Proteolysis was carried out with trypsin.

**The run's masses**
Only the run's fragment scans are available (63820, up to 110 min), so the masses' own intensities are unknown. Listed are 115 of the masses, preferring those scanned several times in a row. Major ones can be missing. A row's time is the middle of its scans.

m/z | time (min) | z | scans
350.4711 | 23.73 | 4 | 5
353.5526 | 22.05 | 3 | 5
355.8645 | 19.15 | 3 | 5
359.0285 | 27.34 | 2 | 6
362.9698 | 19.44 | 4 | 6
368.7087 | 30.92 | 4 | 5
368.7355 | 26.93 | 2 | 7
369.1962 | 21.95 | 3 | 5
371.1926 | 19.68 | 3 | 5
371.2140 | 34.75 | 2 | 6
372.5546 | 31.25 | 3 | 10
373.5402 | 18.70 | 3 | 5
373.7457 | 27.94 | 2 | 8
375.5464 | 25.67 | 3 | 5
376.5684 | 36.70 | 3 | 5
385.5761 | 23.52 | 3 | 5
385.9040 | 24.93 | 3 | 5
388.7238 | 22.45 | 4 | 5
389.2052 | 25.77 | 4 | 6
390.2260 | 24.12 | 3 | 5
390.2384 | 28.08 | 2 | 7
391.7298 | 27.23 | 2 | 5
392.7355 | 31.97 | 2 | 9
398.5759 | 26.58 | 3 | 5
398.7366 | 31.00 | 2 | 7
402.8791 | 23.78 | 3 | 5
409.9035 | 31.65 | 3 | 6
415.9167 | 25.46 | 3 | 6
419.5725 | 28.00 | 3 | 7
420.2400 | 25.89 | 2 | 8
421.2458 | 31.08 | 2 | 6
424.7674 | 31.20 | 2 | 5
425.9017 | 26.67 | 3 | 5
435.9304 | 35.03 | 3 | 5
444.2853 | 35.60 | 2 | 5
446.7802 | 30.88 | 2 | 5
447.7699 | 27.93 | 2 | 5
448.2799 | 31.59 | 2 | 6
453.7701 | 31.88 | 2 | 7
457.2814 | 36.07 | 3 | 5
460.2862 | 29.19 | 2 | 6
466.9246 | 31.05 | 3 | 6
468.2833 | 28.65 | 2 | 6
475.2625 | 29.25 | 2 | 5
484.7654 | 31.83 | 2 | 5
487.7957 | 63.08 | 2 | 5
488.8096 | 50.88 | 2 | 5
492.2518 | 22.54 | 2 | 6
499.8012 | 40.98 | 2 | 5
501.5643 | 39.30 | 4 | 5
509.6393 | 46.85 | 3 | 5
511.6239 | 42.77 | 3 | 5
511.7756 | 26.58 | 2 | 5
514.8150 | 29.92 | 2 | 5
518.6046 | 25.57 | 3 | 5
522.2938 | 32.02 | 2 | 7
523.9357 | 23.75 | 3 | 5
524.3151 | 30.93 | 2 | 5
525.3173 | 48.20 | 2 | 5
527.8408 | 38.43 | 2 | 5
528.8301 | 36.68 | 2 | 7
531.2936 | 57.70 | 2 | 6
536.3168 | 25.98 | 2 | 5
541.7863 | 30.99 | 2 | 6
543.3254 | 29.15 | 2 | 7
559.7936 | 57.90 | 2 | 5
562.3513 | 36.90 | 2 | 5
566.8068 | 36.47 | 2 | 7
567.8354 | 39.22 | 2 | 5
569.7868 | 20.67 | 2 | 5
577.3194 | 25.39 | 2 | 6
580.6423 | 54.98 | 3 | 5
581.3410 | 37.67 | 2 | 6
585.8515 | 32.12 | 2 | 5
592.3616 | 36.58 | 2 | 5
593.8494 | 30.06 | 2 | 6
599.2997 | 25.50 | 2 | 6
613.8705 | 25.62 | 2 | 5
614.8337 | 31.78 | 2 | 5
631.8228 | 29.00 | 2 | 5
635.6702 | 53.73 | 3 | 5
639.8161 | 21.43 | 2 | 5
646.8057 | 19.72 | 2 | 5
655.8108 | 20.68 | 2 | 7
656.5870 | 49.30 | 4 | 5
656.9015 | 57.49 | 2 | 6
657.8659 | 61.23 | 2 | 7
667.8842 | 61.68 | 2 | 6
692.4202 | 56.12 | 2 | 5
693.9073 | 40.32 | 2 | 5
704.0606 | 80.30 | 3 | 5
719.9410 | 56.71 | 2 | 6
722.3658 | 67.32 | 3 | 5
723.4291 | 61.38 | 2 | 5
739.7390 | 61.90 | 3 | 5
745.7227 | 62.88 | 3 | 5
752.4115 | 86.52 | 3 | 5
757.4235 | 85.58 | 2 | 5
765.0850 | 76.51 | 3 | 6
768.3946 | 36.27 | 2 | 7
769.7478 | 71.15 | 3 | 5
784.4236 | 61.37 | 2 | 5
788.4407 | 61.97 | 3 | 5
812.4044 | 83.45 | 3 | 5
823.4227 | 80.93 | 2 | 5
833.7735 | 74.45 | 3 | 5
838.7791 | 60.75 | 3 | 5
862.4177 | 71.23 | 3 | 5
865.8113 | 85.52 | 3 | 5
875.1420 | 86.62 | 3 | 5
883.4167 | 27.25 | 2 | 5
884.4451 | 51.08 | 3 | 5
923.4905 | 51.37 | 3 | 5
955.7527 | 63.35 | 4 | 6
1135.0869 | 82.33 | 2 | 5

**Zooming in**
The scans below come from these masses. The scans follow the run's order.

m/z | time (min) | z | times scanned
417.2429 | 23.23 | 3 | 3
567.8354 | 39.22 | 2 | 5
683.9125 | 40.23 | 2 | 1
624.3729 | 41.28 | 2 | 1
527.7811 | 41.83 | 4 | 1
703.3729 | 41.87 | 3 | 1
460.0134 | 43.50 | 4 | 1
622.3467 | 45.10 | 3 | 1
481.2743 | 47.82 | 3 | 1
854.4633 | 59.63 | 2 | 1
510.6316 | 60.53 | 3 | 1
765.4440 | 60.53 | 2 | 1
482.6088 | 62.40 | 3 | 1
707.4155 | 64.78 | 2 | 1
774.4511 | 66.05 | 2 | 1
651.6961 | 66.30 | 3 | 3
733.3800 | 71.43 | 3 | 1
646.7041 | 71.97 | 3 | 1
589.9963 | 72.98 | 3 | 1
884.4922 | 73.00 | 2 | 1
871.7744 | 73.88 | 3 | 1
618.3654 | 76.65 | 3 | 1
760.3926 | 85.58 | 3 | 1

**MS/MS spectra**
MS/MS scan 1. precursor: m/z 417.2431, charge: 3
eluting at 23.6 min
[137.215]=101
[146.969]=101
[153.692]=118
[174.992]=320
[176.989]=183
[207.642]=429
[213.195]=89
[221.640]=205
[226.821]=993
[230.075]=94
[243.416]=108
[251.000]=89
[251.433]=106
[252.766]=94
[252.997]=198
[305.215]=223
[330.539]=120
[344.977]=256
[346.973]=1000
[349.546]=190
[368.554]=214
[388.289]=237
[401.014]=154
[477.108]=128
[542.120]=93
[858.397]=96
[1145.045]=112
Fragment matches: nothing assigned
What it could be: none found

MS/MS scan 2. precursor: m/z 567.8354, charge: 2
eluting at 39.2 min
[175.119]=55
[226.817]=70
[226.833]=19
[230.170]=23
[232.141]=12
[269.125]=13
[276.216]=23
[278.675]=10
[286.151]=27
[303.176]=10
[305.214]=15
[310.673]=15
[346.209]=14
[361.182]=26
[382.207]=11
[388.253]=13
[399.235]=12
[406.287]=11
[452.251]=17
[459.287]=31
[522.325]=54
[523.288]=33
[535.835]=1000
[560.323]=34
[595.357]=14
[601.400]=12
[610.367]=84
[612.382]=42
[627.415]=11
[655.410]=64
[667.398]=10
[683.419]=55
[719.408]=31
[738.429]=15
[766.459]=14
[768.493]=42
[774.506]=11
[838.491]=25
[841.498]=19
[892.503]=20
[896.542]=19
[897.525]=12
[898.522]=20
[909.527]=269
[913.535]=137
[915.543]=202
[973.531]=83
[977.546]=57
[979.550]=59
Fragment matches: y1 = 175.12, y2-NH3 = 286.15, y2 = 303.18, whole tag = 305.21, y3-NH3 = 399.24, b1 = 452.25, b2-CH4SO = 459.29, b2 = 523.29, parent-CH4SO^2 = 535.84, y5-NH3 = 595.36, y5 = 612.38, b4-CH4SO = 655.41, y6 = 683.42, b4 = 719.41, b5-CH4SO = 768.49
What it could be:
#1 [+304.2071]-M[+15.9949]APVIQR, 0.90

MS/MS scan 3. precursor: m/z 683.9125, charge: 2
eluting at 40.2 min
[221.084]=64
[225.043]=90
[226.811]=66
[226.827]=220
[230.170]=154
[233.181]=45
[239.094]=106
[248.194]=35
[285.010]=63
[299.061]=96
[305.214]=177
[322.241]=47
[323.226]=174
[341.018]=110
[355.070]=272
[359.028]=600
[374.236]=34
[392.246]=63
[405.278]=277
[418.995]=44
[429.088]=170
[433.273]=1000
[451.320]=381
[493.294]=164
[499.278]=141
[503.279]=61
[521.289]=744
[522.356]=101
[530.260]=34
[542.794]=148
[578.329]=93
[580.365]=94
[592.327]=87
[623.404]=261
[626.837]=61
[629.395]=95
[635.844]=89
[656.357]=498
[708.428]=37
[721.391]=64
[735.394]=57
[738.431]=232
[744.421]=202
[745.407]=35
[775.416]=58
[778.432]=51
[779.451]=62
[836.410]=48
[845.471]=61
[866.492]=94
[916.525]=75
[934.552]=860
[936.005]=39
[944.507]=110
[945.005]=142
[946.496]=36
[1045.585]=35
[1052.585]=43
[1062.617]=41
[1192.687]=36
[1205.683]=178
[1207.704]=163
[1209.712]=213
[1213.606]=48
Fragment matches: whole tag = 305.21, a1 = 405.28, b1 = 433.27, y1 = 451.32, y2 = 522.36, y3 = 623.40, b3 = 629.40, y4 = 738.43, b4 = 744.42, b5 = 845.47, y6 = 934.55
What it could be:
#1 [+304.2071]-QPVDTAK[+304.2071], 0.95

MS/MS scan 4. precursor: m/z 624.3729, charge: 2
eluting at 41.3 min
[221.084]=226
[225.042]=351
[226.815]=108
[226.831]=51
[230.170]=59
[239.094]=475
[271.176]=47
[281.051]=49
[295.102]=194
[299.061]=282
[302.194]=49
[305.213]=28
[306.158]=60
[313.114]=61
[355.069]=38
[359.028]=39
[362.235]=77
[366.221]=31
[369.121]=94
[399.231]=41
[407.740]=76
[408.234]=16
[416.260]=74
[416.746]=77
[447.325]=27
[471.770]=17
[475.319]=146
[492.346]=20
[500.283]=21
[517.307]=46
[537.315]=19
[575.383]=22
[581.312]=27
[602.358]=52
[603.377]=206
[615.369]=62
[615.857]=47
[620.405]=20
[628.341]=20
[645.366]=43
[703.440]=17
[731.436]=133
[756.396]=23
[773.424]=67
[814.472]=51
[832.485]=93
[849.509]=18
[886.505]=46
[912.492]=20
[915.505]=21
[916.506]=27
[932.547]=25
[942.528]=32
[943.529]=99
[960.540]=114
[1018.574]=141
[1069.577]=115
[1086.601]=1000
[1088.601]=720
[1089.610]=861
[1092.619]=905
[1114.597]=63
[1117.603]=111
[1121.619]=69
Fragment matches: y2-NH3 = 271.18, whole tag = 305.21, b1 = 362.24, y3-NH3 = 399.23, y3 = 416.26, a2 = 447.33, b2 = 475.32, y4-NH3 = 500.28, y4 = 517.31, a3 = 575.38, b3 = 603.38, parent-H2O^2 = 615.37, parent-NH3^2 = 615.86, y5-NH3 = 628.34, y5 = 645.37, a4 = 703.44, b4 = 731.44, y6-NH3 = 756.40, y6 = 773.42, b5-H2O = 814.47, b5 = 832.49, y7 = 886.51, a6 = 932.55, b6-H2O = 942.53, b6 = 960.54
What it could be:
#1 [+304.2071]-GLQQTQIR, 0.99

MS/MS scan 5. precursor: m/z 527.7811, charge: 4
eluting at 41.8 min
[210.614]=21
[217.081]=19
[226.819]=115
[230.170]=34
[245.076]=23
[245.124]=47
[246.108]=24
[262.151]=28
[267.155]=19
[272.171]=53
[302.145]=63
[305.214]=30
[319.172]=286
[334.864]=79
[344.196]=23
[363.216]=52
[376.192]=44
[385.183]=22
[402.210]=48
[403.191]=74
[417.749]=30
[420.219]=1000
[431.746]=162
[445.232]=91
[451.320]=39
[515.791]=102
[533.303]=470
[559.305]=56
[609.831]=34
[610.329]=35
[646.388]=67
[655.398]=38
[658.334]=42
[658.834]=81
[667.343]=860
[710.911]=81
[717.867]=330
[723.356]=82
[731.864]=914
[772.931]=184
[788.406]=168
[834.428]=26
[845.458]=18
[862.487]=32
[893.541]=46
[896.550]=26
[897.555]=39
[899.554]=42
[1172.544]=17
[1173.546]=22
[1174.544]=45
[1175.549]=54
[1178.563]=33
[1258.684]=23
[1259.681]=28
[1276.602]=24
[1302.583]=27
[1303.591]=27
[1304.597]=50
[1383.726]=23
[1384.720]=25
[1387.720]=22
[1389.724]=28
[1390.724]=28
Fragment matches: y4^2 = 210.61, int TD = 217.08, int DE = 245.08, y2-NH3 = 245.12, int TGS = 246.11, y2 = 262.15, y5^2 = 267.16, y3-NH3 = 302.15, whole tag = 305.21, y3 = 319.17, b6^3 = 344.20, b3^2 = 363.22, y4-H2O = 402.21, y4-NH3 = 403.19, y4 = 420.22, b4^2 = 431.75, b9^3 = 445.23, b6^2 = 515.79, y5 = 533.30, b7^2 = 559.31, b8^2 = 609.83, b8^2 iso1 = 610.33, y6 = 646.39, b9-H2O^2 = 658.33, b9-NH3^2 = 658.83, b9^2 = 667.34, b10-NH3^2 = 723.36, b10^2 = 731.86, b11^2 = 788.41, b4-NH3 = 845.46, b4 = 862.49
What it could be:
#1 [+304.2071]-TYRHPASTDELITGSR, 0.99

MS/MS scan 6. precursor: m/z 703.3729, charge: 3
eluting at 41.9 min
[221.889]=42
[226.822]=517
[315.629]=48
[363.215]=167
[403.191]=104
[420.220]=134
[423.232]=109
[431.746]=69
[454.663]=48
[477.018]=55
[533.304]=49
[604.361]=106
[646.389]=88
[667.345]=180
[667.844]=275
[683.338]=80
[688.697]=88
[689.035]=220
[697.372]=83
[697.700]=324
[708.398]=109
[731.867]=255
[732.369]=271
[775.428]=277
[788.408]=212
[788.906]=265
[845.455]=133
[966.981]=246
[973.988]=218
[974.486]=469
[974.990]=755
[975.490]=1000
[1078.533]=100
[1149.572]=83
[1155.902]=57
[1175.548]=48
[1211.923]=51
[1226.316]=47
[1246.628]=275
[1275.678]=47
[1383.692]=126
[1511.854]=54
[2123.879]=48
Same neutral mass as scan 5, at another charge and at about the same time. The peaks in common include that scan's b3^2, b4^2, b9^2, b10^2, b11^2, y4, y5 and y6.
Fragment matches: b3^2 = 363.22, y4-NH3 = 403.19, y4 = 420.22, b4-NH3^2 = 423.23, b4^2 = 431.75, y5 = 533.30, y6 = 646.39, b9^2 = 667.35, b9^2 iso1 = 667.84, y13-H2O^2 = 683.34, parent-H2O^3 = 697.37, parent-NH3^3 = 697.70, b3-NH3 = 708.40, b10^2 = 731.87, b10^2 iso1 = 732.37, y7 = 775.43, b11^2 = 788.41, b11^2 iso1 = 788.91, b4-NH3 = 845.46, y9-NH3 = 974.49, y10 = 1078.53, y11 = 1149.57, y12 = 1246.63, y13 = 1383.69
What it could be:
#1 [+304.2071]-TYRHPASTDELITGSR, 0.99

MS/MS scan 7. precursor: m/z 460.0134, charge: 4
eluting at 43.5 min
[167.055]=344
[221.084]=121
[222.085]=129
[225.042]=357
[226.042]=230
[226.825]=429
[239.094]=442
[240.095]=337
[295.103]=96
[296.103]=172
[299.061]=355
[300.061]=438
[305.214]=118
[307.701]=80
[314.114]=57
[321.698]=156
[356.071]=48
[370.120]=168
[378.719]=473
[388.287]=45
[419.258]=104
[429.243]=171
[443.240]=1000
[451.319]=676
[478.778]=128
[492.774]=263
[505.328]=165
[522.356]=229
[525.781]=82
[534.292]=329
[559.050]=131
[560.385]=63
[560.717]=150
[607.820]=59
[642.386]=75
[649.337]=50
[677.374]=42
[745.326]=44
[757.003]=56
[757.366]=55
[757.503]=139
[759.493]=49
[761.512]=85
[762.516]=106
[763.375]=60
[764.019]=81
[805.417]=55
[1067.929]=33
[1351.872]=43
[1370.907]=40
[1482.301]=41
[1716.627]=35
Fragment matches: whole tag = 305.21, b3^2 = 321.70, b4^2 = 378.72, b5^2 = 443.24, y1 = 451.32, b6^2 = 492.77, b2 = 505.33, y2 = 522.36, b7-H2O^2 = 534.29, b8^2 = 607.82, b3 = 642.39, b9-H2O^2 = 649.34
What it could be:
#1 [+304.2071]-LSHNEVTETAK[+304.2071], 0.99

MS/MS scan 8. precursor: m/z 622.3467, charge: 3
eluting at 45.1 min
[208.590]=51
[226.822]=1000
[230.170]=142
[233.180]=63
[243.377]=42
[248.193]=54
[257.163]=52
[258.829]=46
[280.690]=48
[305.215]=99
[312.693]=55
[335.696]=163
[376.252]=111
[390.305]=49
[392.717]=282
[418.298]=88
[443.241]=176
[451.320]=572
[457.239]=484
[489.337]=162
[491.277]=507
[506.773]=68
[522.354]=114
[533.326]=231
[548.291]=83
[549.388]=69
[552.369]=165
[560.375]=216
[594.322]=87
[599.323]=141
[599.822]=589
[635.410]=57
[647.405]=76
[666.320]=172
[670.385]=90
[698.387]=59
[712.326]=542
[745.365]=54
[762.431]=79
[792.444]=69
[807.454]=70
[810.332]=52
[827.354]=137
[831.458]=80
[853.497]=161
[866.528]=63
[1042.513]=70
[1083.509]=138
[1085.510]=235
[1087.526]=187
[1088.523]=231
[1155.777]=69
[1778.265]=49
Compared with scan 7, the neutral mass is about 27.99 Da heavier. The peaks in common include scan 7's y1 and y2. Shifted by that mass, divided by the ion's charge: scan 7's b2 to 533.33, b3 to 670.39, b3^2 to 335.70, b4^2 to 392.72, b5^2 to 457.24.
Fragment matches: whole tag = 305.22, b3^2 = 335.70, a1 = 390.31, b4^2 = 392.72, b1 = 418.30, y1 = 451.32, b5^2 = 457.24, b6^2 = 506.77, y2 = 522.35, b2 = 533.33, b7-H2O^2 = 548.29, b3 = 670.39, y5 = 853.50
What it could be:
#1 [+304.2071]-LS[+27.9949]HNEVTETAK[+304.2071], 0.90

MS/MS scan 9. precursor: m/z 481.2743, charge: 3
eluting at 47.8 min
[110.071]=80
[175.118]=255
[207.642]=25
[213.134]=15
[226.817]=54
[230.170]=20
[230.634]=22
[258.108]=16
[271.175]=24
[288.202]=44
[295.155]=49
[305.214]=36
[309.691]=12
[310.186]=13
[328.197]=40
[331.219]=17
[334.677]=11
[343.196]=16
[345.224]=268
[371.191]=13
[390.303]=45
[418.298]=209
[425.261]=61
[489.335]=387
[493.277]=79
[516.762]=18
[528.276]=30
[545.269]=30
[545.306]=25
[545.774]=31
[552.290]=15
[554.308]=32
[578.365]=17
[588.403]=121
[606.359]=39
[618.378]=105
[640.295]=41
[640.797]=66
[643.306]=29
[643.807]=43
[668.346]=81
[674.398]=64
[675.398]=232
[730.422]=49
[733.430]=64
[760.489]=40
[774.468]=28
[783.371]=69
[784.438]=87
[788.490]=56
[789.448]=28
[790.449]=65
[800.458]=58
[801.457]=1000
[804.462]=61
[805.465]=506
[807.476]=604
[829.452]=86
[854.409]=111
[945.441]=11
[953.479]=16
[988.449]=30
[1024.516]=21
Fragment matches: Imm-H = 110.07, y1 = 175.12, y3^2 = 213.13, y2-NH3 = 271.18, y2 = 288.20, whole tag = 305.21, y5^2 = 334.68, a1 = 390.30, b1 = 418.30, y3 = 425.26, b2 = 489.34, y4 = 554.31, b3 = 588.40, y5 = 668.35, b5 = 774.47, y6 = 783.37, y7 = 854.41, y8 = 953.48, y9 = 1024.52
What it could be:
#1 [+304.2071]-LAVADNEHLR, 0.99

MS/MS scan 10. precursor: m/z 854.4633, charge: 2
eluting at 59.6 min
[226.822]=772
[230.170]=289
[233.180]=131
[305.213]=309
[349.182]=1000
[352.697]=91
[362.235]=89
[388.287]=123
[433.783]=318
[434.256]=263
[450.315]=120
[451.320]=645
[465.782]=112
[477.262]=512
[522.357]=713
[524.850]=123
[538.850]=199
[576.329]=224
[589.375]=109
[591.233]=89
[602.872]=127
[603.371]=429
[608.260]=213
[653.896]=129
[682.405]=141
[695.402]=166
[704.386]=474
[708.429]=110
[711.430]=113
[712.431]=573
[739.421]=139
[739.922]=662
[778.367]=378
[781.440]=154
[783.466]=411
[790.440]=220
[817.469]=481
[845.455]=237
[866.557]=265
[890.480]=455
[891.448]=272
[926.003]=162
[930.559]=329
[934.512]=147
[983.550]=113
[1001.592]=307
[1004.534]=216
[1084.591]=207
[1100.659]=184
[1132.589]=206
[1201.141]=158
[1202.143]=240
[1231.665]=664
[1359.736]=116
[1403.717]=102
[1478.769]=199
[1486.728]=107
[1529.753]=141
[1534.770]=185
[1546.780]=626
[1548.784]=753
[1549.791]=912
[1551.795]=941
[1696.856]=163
Fragment matches: whole tag = 305.21, y3 = 349.18, b1 = 362.24, b2 = 477.26, b3 = 576.33, y6-NH3 = 591.23, y6 = 608.26, b4 = 704.39, y8 = 778.37, b5 = 817.47, parent-H2O^2 = 845.46, y9 = 891.45, b6 = 930.56, b7 = 1001.59, y10 = 1004.53, b8 = 1100.66, y11 = 1132.59, y12 = 1231.67, b11 = 1359.74
What it could be:
#1 [+304.2071]-GDVQLIAVSGDSSR, 0.99

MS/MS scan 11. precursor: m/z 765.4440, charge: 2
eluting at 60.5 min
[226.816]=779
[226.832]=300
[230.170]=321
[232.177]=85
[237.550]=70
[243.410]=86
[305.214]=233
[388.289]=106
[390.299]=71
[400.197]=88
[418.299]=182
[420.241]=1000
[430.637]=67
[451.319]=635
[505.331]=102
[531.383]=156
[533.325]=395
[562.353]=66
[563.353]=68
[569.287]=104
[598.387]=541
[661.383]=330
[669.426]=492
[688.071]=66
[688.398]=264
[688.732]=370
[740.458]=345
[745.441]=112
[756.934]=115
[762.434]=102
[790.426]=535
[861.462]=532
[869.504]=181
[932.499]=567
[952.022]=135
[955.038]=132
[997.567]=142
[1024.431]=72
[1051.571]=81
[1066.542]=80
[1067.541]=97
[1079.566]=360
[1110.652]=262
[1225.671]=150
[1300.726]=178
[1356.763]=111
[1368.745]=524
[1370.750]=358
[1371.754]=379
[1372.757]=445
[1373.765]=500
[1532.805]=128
Fragment matches: whole tag = 305.21, b1 = 420.24, y1 = 451.32, a2 = 505.33, b2 = 533.33, y2 = 598.39, b3 = 661.38, y3 = 669.43, y4 = 740.46, parent-NH3^2 = 756.93, a4 = 762.43, b4 = 790.43, b5 = 861.46, y5 = 869.50, b6 = 932.50, y6 = 997.57, a7 = 1051.57, b7 = 1079.57, y7 = 1110.65
What it could be:
#1 [+304.2071]-DIQEAAFK[+304.2071], 0.99

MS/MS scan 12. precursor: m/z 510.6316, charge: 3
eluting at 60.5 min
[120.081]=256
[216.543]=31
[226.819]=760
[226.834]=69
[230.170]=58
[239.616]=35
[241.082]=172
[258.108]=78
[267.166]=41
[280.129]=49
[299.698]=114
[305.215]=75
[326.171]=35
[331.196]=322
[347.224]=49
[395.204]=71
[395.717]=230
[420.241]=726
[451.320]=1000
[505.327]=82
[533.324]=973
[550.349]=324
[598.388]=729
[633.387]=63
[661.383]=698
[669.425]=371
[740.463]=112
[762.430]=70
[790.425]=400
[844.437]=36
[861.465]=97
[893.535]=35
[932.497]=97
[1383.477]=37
The same neutral mass as scan 11, in a different charge state and at about the same time. Shared peaks include scan 11's b3, b4, b5, b6, y1, y2, y3 and y4.
Fragment matches: Imm-F = 120.08, int QE = 258.11, y2^2 = 299.70, whole tag = 305.22, b1 = 420.24, y1 = 451.32, a2 = 505.33, b2 = 533.32, y2 = 598.39, a3 = 633.39, b3 = 661.38, y3 = 669.43, y4 = 740.46, a4 = 762.43, b4 = 790.43, b5-NH3 = 844.44, b5 = 861.47, b6 = 932.50
What it could be:
#1 [+304.2071]-DIQEAAFK[+304.2071], 0.99

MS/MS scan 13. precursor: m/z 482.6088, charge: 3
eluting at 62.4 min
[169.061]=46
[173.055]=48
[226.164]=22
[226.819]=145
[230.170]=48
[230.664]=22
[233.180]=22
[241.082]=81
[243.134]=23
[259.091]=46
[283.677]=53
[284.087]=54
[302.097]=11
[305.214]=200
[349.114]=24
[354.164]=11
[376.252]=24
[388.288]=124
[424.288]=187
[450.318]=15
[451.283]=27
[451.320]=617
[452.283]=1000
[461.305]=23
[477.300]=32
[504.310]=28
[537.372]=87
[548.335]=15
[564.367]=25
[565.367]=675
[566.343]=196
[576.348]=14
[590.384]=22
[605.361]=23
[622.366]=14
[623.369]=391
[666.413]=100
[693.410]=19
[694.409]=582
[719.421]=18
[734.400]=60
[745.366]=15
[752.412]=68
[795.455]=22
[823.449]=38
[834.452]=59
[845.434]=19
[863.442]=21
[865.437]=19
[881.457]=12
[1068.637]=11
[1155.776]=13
Fragment matches: int GD = 173.06, y1^2 = 226.16, int EE-H2O = 241.08, int LE = 243.13, int EE = 259.09, y2^2 = 283.68, int EGD-H2O = 284.09, int EGD = 302.10, whole tag = 305.21, a1 = 424.29, y1 = 451.32, b1 = 452.28, a2 = 537.37, y2-H2O = 548.34, b2 = 565.37, y2 = 566.34, y3-H2O = 605.36, y3 = 623.37, a3 = 666.41, b3 = 694.41, y4-H2O = 734.40, y4 = 752.41, a4 = 795.46, b4 = 823.45, y5-H2O = 863.44, y5 = 881.46
What it could be:
#1 [+304.2071]-FLEEGDK[+304.2071], 0.99

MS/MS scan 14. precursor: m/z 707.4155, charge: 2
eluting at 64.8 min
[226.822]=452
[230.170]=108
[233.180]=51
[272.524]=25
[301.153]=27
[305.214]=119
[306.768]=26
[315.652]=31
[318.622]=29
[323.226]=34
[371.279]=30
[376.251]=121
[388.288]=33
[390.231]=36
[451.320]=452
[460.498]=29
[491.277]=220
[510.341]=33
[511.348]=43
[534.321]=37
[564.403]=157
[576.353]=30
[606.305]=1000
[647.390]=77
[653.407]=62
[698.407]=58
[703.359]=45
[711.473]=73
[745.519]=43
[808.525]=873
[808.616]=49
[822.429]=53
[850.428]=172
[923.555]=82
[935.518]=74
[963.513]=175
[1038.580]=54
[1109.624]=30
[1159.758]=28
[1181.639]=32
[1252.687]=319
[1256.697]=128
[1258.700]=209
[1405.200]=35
Fragment matches: whole tag = 305.21, b1 = 376.25, y1 = 451.32, b2 = 491.28, y2 = 564.40, b3 = 606.31, parent-H2O^2 = 698.41, b4 = 703.36, y3 = 711.47, y4 = 808.53, a5 = 822.43, b5 = 850.43, y5 = 923.56, a6 = 935.52, b6 = 963.51, y6 = 1038.58
What it could be:
#1 [+304.2071]-ADDPFIK[+304.2071], 0.99

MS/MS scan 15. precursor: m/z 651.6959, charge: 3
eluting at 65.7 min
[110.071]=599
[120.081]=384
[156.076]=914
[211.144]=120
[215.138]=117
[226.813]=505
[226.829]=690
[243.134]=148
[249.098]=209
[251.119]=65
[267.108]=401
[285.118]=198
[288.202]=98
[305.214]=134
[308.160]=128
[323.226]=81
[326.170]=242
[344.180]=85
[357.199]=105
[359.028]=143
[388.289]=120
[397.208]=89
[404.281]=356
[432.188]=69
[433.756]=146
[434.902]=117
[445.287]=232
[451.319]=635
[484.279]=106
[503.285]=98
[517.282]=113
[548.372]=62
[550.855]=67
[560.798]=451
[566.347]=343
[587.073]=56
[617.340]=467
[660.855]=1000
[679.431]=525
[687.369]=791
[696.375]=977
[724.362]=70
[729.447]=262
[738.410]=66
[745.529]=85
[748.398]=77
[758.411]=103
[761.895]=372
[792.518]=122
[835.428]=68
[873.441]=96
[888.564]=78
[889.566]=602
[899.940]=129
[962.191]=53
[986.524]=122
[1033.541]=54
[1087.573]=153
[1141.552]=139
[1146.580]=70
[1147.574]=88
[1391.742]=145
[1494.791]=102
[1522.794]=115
Fragment matches: Imm-H = 110.07, whole tag = 305.21, b1 = 404.28, b5^2 = 433.76, b6^2 = 484.28, b4 = 729.45, y7 = 758.41, y8 = 873.44, y9 = 986.52, y10 = 1087.57
What it could be:
#1 [+304.2071]-VPVEHTLDAVNIADR, 0.99

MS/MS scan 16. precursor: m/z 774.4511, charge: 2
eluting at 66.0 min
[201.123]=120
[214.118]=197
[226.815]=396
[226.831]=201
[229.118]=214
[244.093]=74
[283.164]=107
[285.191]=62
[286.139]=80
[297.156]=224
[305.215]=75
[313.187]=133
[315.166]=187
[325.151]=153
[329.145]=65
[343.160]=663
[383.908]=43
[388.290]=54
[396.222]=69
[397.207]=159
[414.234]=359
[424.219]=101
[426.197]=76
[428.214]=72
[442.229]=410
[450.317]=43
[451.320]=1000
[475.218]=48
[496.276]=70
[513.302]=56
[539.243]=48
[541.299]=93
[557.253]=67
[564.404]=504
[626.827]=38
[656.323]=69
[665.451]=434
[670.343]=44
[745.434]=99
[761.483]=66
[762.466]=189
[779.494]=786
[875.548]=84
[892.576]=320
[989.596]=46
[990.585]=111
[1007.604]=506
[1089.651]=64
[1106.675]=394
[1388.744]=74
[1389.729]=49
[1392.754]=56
Fragment matches: a2 = 201.12, int GGV = 214.12, b2 = 229.12, int EGG = 244.09, b3 = 286.14, whole tag = 305.22, int GGVV = 313.19, a4 = 315.17, b4-H2O = 325.15, b4 = 343.16, a5 = 414.23, b5-H2O = 424.22, b5 = 442.23, y1 = 451.32, a6 = 513.30, b6 = 541.30, y2 = 564.40, b7 = 656.32, y3 = 665.45, y4-H2O = 761.48, y4-NH3 = 762.47, y4 = 779.49, y5-NH3 = 875.55, y5 = 892.58, y6-H2O = 989.60, y6-NH3 = 990.59, y6 = 1007.60, y7-NH3 = 1089.65, y7 = 1106.68
What it could be:
#1 VEGGVVDLNTLK[+304.2071], 0.99

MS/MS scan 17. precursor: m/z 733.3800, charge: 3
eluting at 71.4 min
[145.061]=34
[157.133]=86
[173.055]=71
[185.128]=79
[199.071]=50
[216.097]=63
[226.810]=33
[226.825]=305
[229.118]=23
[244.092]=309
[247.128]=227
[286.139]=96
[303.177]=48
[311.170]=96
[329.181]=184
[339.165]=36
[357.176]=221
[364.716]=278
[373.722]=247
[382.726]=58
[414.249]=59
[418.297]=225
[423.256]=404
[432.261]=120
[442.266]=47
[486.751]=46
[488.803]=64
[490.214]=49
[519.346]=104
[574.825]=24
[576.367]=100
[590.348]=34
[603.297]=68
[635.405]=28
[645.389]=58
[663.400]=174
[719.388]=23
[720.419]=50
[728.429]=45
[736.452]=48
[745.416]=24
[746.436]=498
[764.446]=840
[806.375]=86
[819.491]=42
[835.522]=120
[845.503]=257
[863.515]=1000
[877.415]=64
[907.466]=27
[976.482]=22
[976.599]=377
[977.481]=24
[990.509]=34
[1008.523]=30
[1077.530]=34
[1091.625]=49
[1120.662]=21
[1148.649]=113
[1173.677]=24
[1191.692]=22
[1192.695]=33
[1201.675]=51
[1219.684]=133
Fragment matches: y2 = 303.18, b1 = 418.30, b3 = 590.35, b4 = 719.39, y7 = 806.38, y8 = 877.42, b6 = 907.47, y9 = 976.48, y9 iso1 = 977.48, b7-H2O = 990.51, b7 = 1008.52, y10 = 1077.53
What it could be:
#1 [+304.2071]-IGDESTTITVAPFGSDQR, 0.90

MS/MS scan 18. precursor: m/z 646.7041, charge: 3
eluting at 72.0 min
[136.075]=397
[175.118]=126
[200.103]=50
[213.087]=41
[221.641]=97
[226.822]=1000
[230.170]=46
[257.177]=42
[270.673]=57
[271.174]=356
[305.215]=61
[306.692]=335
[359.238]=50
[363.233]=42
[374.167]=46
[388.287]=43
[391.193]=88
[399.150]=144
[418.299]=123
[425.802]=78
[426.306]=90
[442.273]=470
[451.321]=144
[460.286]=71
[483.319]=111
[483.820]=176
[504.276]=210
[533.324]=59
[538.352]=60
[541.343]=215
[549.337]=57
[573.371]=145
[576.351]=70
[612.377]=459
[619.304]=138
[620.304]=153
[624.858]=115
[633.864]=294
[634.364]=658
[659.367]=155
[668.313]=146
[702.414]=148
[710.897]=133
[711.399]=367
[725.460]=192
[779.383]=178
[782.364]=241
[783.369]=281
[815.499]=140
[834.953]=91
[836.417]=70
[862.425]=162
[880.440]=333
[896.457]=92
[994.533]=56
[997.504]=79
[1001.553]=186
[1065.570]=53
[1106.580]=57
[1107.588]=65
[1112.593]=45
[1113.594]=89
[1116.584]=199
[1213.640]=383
Fragment matches: y1 = 175.12, b1^2 = 221.64, b2^2 = 271.17, whole tag = 305.22, b3^2 = 306.69, y3 = 359.24, b4^2 = 363.23, int PDGE = 399.15, b1 = 442.27, y4 = 460.29, b2 = 541.34, y5 = 573.37, b3 = 612.38, y6 = 702.41, b4 = 725.46, y7 = 815.50, y9 = 1001.55, y10 = 1116.58, y11 = 1213.64
What it could be:
#1 [+304.2071]-HVAIPDGELEITAIR, 0.99
Probably mixed in: [+304.2071]-LK[+304.2071]DGEDPGYTLYDLSER/4 at m/z 645.59, with y3 = 391.19, y4 = 504.28, y5 = 619.30, y6 = 782.36

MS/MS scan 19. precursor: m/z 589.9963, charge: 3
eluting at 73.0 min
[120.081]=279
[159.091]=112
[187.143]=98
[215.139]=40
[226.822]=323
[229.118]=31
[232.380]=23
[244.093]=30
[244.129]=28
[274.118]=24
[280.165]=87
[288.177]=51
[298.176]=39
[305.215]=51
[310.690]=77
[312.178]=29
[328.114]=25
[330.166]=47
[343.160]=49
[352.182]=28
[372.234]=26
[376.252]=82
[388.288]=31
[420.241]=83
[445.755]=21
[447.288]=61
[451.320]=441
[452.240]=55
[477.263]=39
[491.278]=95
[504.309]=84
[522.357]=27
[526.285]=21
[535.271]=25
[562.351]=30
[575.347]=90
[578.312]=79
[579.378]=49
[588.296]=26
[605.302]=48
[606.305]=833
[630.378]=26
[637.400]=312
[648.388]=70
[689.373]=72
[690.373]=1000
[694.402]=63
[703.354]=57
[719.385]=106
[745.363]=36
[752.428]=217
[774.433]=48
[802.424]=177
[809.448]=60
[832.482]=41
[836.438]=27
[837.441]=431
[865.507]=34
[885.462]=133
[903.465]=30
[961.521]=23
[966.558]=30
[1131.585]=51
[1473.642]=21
Fragment matches: Imm-W = 159.09, int TL-CO = 187.14, int TL = 215.14, int LD = 229.12, int PVT-H2O = 280.17, int PVT = 298.18, whole tag = 305.22, y2-NH3^2 = 310.69, int TLD = 330.17, b1 = 420.24, y1 = 451.32, b2 = 477.26, int PVTLD = 526.29, a3 = 578.31, b3-H2O = 588.30, b3 = 606.31, y2 = 637.40, b4 = 703.35, y3 = 752.43, a5 = 774.43, b5 = 802.42, y4 = 865.51, b6-H2O = 885.46, y5 = 966.56, b8 = 1131.59
What it could be:
#1 [+304.2071]-DGEPVTLDWK[+304.2071], 0.99

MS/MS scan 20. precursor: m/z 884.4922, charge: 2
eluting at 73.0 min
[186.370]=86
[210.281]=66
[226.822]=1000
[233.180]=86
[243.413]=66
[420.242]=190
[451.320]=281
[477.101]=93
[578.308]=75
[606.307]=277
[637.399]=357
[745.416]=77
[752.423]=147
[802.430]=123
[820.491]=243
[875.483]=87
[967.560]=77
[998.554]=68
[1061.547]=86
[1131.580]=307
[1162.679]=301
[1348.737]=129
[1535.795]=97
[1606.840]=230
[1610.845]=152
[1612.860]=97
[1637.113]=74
The same neutral mass as scan 19, at another charge and at about the same time. Shared peaks include scan 19's b1, b3, b5, b8, y1, y2 and y3.
Fragment matches: b1 = 420.24, y1 = 451.32, a3 = 578.31, b3 = 606.31, y2 = 637.40, y3 = 752.42, b5 = 802.43, parent-H2O^2 = 875.48, b7-H2O = 998.55, b8 = 1131.58, y7 = 1162.68, y9 = 1348.74
What it could be:
#1 [+304.2071]-DGEPVTLDWK[+304.2071], 0.99

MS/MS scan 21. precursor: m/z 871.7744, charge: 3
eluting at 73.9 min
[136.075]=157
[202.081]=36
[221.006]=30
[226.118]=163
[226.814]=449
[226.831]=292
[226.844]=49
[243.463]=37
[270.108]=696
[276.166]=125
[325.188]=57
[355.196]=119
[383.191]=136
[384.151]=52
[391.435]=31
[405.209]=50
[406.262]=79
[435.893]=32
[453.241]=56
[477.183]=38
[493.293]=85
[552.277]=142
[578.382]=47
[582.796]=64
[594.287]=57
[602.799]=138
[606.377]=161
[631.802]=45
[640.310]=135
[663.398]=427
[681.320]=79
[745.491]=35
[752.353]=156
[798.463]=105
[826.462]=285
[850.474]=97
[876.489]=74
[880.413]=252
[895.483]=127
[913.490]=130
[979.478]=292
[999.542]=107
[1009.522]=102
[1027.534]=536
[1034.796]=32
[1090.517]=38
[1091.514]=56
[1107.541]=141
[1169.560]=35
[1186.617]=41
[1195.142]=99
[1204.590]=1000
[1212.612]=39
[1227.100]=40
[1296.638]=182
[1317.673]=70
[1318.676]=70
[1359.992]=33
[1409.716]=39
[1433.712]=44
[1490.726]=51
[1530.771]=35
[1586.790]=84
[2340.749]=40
Fragment matches: Imm-Y = 136.08, int SN = 202.08, int PQ = 226.12, int PGD = 270.11, y2 = 276.17, int PQV = 325.19, int PGDL = 383.19, int NPGD = 384.15, y3 = 405.21, b1 = 406.26, int PQVQ = 453.24, b2 = 493.29, y4 = 552.28, a3 = 578.38, y10-NH3^2 = 594.29, y10^2 = 602.80, b3 = 606.38, b4 = 663.40, y5 = 681.32, y6 = 752.35, a5 = 798.46, b5 = 826.46, y7 = 880.41, b6-H2O = 895.48, b6 = 913.49, y8 = 979.48, a7 = 999.54, b7-H2O = 1009.52, b7 = 1027.53, y9-NH3 = 1090.52, y9 = 1107.54, y10 = 1204.59, b10 = 1296.64, y11 = 1317.67, y11 iso1 = 1318.68, b11 = 1409.72, y14 = 1586.79
What it could be:
#1 [+304.2071]-TSLGYSNPGDLPQVQAEFETR, 0.99

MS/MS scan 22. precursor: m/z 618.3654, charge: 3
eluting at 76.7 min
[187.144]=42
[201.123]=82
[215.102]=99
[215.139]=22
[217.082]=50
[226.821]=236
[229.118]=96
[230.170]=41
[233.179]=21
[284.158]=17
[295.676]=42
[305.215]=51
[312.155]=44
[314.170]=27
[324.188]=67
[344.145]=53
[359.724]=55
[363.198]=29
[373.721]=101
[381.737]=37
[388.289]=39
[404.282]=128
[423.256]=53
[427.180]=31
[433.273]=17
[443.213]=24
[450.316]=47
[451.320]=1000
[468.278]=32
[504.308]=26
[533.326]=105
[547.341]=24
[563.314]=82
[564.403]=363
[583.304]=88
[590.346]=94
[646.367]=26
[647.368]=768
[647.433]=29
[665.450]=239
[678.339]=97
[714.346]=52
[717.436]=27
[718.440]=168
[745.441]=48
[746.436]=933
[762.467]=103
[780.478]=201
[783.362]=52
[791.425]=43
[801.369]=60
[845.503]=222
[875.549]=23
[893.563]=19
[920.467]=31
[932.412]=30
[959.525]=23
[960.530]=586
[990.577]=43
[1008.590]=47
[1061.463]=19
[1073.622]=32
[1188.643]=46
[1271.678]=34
Relative to scan 16, this peptide measures about 305.19 Da heavier. Shared peaks include scan 16's y1, y2 and y3.
Fragment matches: int TL-CO = 187.14, int DL-CO = 201.12, int VD = 215.10, int TL = 215.14, int N[+0.9840]T = 217.08, int DL = 229.12, whole tag = 305.22, int VVD = 314.17, int DLN[+0.9840] = 344.15, y4-H2O^2 = 381.74, b1 = 404.28, int VDLN[+0.9840] = 443.21, y1 = 451.32, b2 = 533.33, y2 = 564.40, b3 = 590.35, b4 = 647.37, y3 = 665.45, a5 = 718.44, b5 = 746.44, y4-H2O = 762.47, y4 = 780.48, b6 = 845.50, y5-H2O = 875.55, y5 = 893.56, b7 = 960.53, y6-H2O = 990.58, y6 = 1008.59, b8 = 1073.62, b9 = 1188.64, b10-H2O = 1271.68
What it could be:
#1 [+304.2071]-VEGGVVDLN[+0.9840]TLK[+304.2071], 0.99

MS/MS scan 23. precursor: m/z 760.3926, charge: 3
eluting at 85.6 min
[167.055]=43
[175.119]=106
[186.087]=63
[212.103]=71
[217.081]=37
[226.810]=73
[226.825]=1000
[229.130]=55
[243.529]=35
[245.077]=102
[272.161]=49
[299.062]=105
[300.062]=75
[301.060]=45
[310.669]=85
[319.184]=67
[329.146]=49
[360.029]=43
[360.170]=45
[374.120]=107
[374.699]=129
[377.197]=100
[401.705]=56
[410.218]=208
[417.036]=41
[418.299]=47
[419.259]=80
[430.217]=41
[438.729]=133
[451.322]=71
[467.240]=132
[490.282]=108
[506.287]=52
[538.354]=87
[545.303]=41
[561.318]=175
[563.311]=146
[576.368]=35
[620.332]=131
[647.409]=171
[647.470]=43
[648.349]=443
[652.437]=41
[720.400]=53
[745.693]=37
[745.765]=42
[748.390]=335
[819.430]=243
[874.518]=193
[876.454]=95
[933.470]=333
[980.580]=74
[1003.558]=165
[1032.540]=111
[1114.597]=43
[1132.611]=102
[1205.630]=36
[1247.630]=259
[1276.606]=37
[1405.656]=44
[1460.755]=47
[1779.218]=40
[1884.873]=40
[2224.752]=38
Fragment matches: y1 = 175.12, int GQ = 186.09, int DE-CO = 217.08, y2-NH3 = 229.13, int DE = 245.08, int ISA = 272.16, int GGVD = 329.15, y3-NH3 = 360.17, int DEE = 374.12, y3 = 377.20, b1 = 419.26, y4 = 490.28, b2 = 506.29, b3-H2O = 545.30, y5 = 561.32, b3 = 563.31, b4 = 620.33, y6 = 648.35, a5 = 720.40, b5 = 748.39, b6 = 819.43, y8 = 874.52, b7 = 876.45, b8 = 933.47, y9 = 1003.56, b9 = 1032.54, y10-H2O = 1114.60, y10 = 1132.61, y11 = 1247.63, b11 = 1276.61, b12 = 1405.66, y14 = 1460.76
What it could be:
#1 [+304.2071]-NSGGQAGGVDEELISAIMAR, 0.99

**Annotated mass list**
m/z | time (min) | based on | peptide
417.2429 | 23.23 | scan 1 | unassigned
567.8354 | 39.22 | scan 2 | [+304.2071]-M[+15.9949]APVIQR
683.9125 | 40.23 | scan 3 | [+304.2071]-QPVDTAK[+304.2071]
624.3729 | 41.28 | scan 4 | [+304.2071]-GLQQTQIR
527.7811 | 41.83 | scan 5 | [+304.2071]-TYRHPASTDELITGSR
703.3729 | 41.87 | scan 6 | [+304.2071]-TYRHPASTDELITGSR
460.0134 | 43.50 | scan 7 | [+304.2071]-LSHNEVTETAK[+304.2071]
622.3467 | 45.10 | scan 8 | [+304.2071]-LS[+27.9949]HNEVTETAK[+304.2071]
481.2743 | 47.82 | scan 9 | [+304.2071]-LAVADNEHLR
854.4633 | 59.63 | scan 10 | [+304.2071]-GDVQLIAVSGDSSR
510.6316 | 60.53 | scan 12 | [+304.2071]-DIQEAAFK[+304.2071]
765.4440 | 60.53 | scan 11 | [+304.2071]-DIQEAAFK[+304.2071]
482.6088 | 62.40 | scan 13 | [+304.2071]-FLEEGDK[+304.2071]
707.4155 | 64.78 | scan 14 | [+304.2071]-ADDPFIK[+304.2071]
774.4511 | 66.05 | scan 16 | VEGGVVDLNTLK[+304.2071]
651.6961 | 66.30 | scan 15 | [+304.2071]-VPVEHTLDAVNIADR
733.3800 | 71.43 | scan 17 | [+304.2071]-IGDESTTITVAPFGSDQR
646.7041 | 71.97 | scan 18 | [+304.2071]-HVAIPDGELEITAIR
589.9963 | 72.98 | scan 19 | [+304.2071]-DGEPVTLDWK[+304.2071]
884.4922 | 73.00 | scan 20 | [+304.2071]-DGEPVTLDWK[+304.2071]
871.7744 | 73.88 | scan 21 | [+304.2071]-TSLGYSNPGDLPQVQAEFETR
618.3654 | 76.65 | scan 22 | [+304.2071]-VEGGVVDLN[+0.9840]TLK[+304.2071]
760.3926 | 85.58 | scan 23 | [+304.2071]-NSGGQAGGVDEELISAIMAR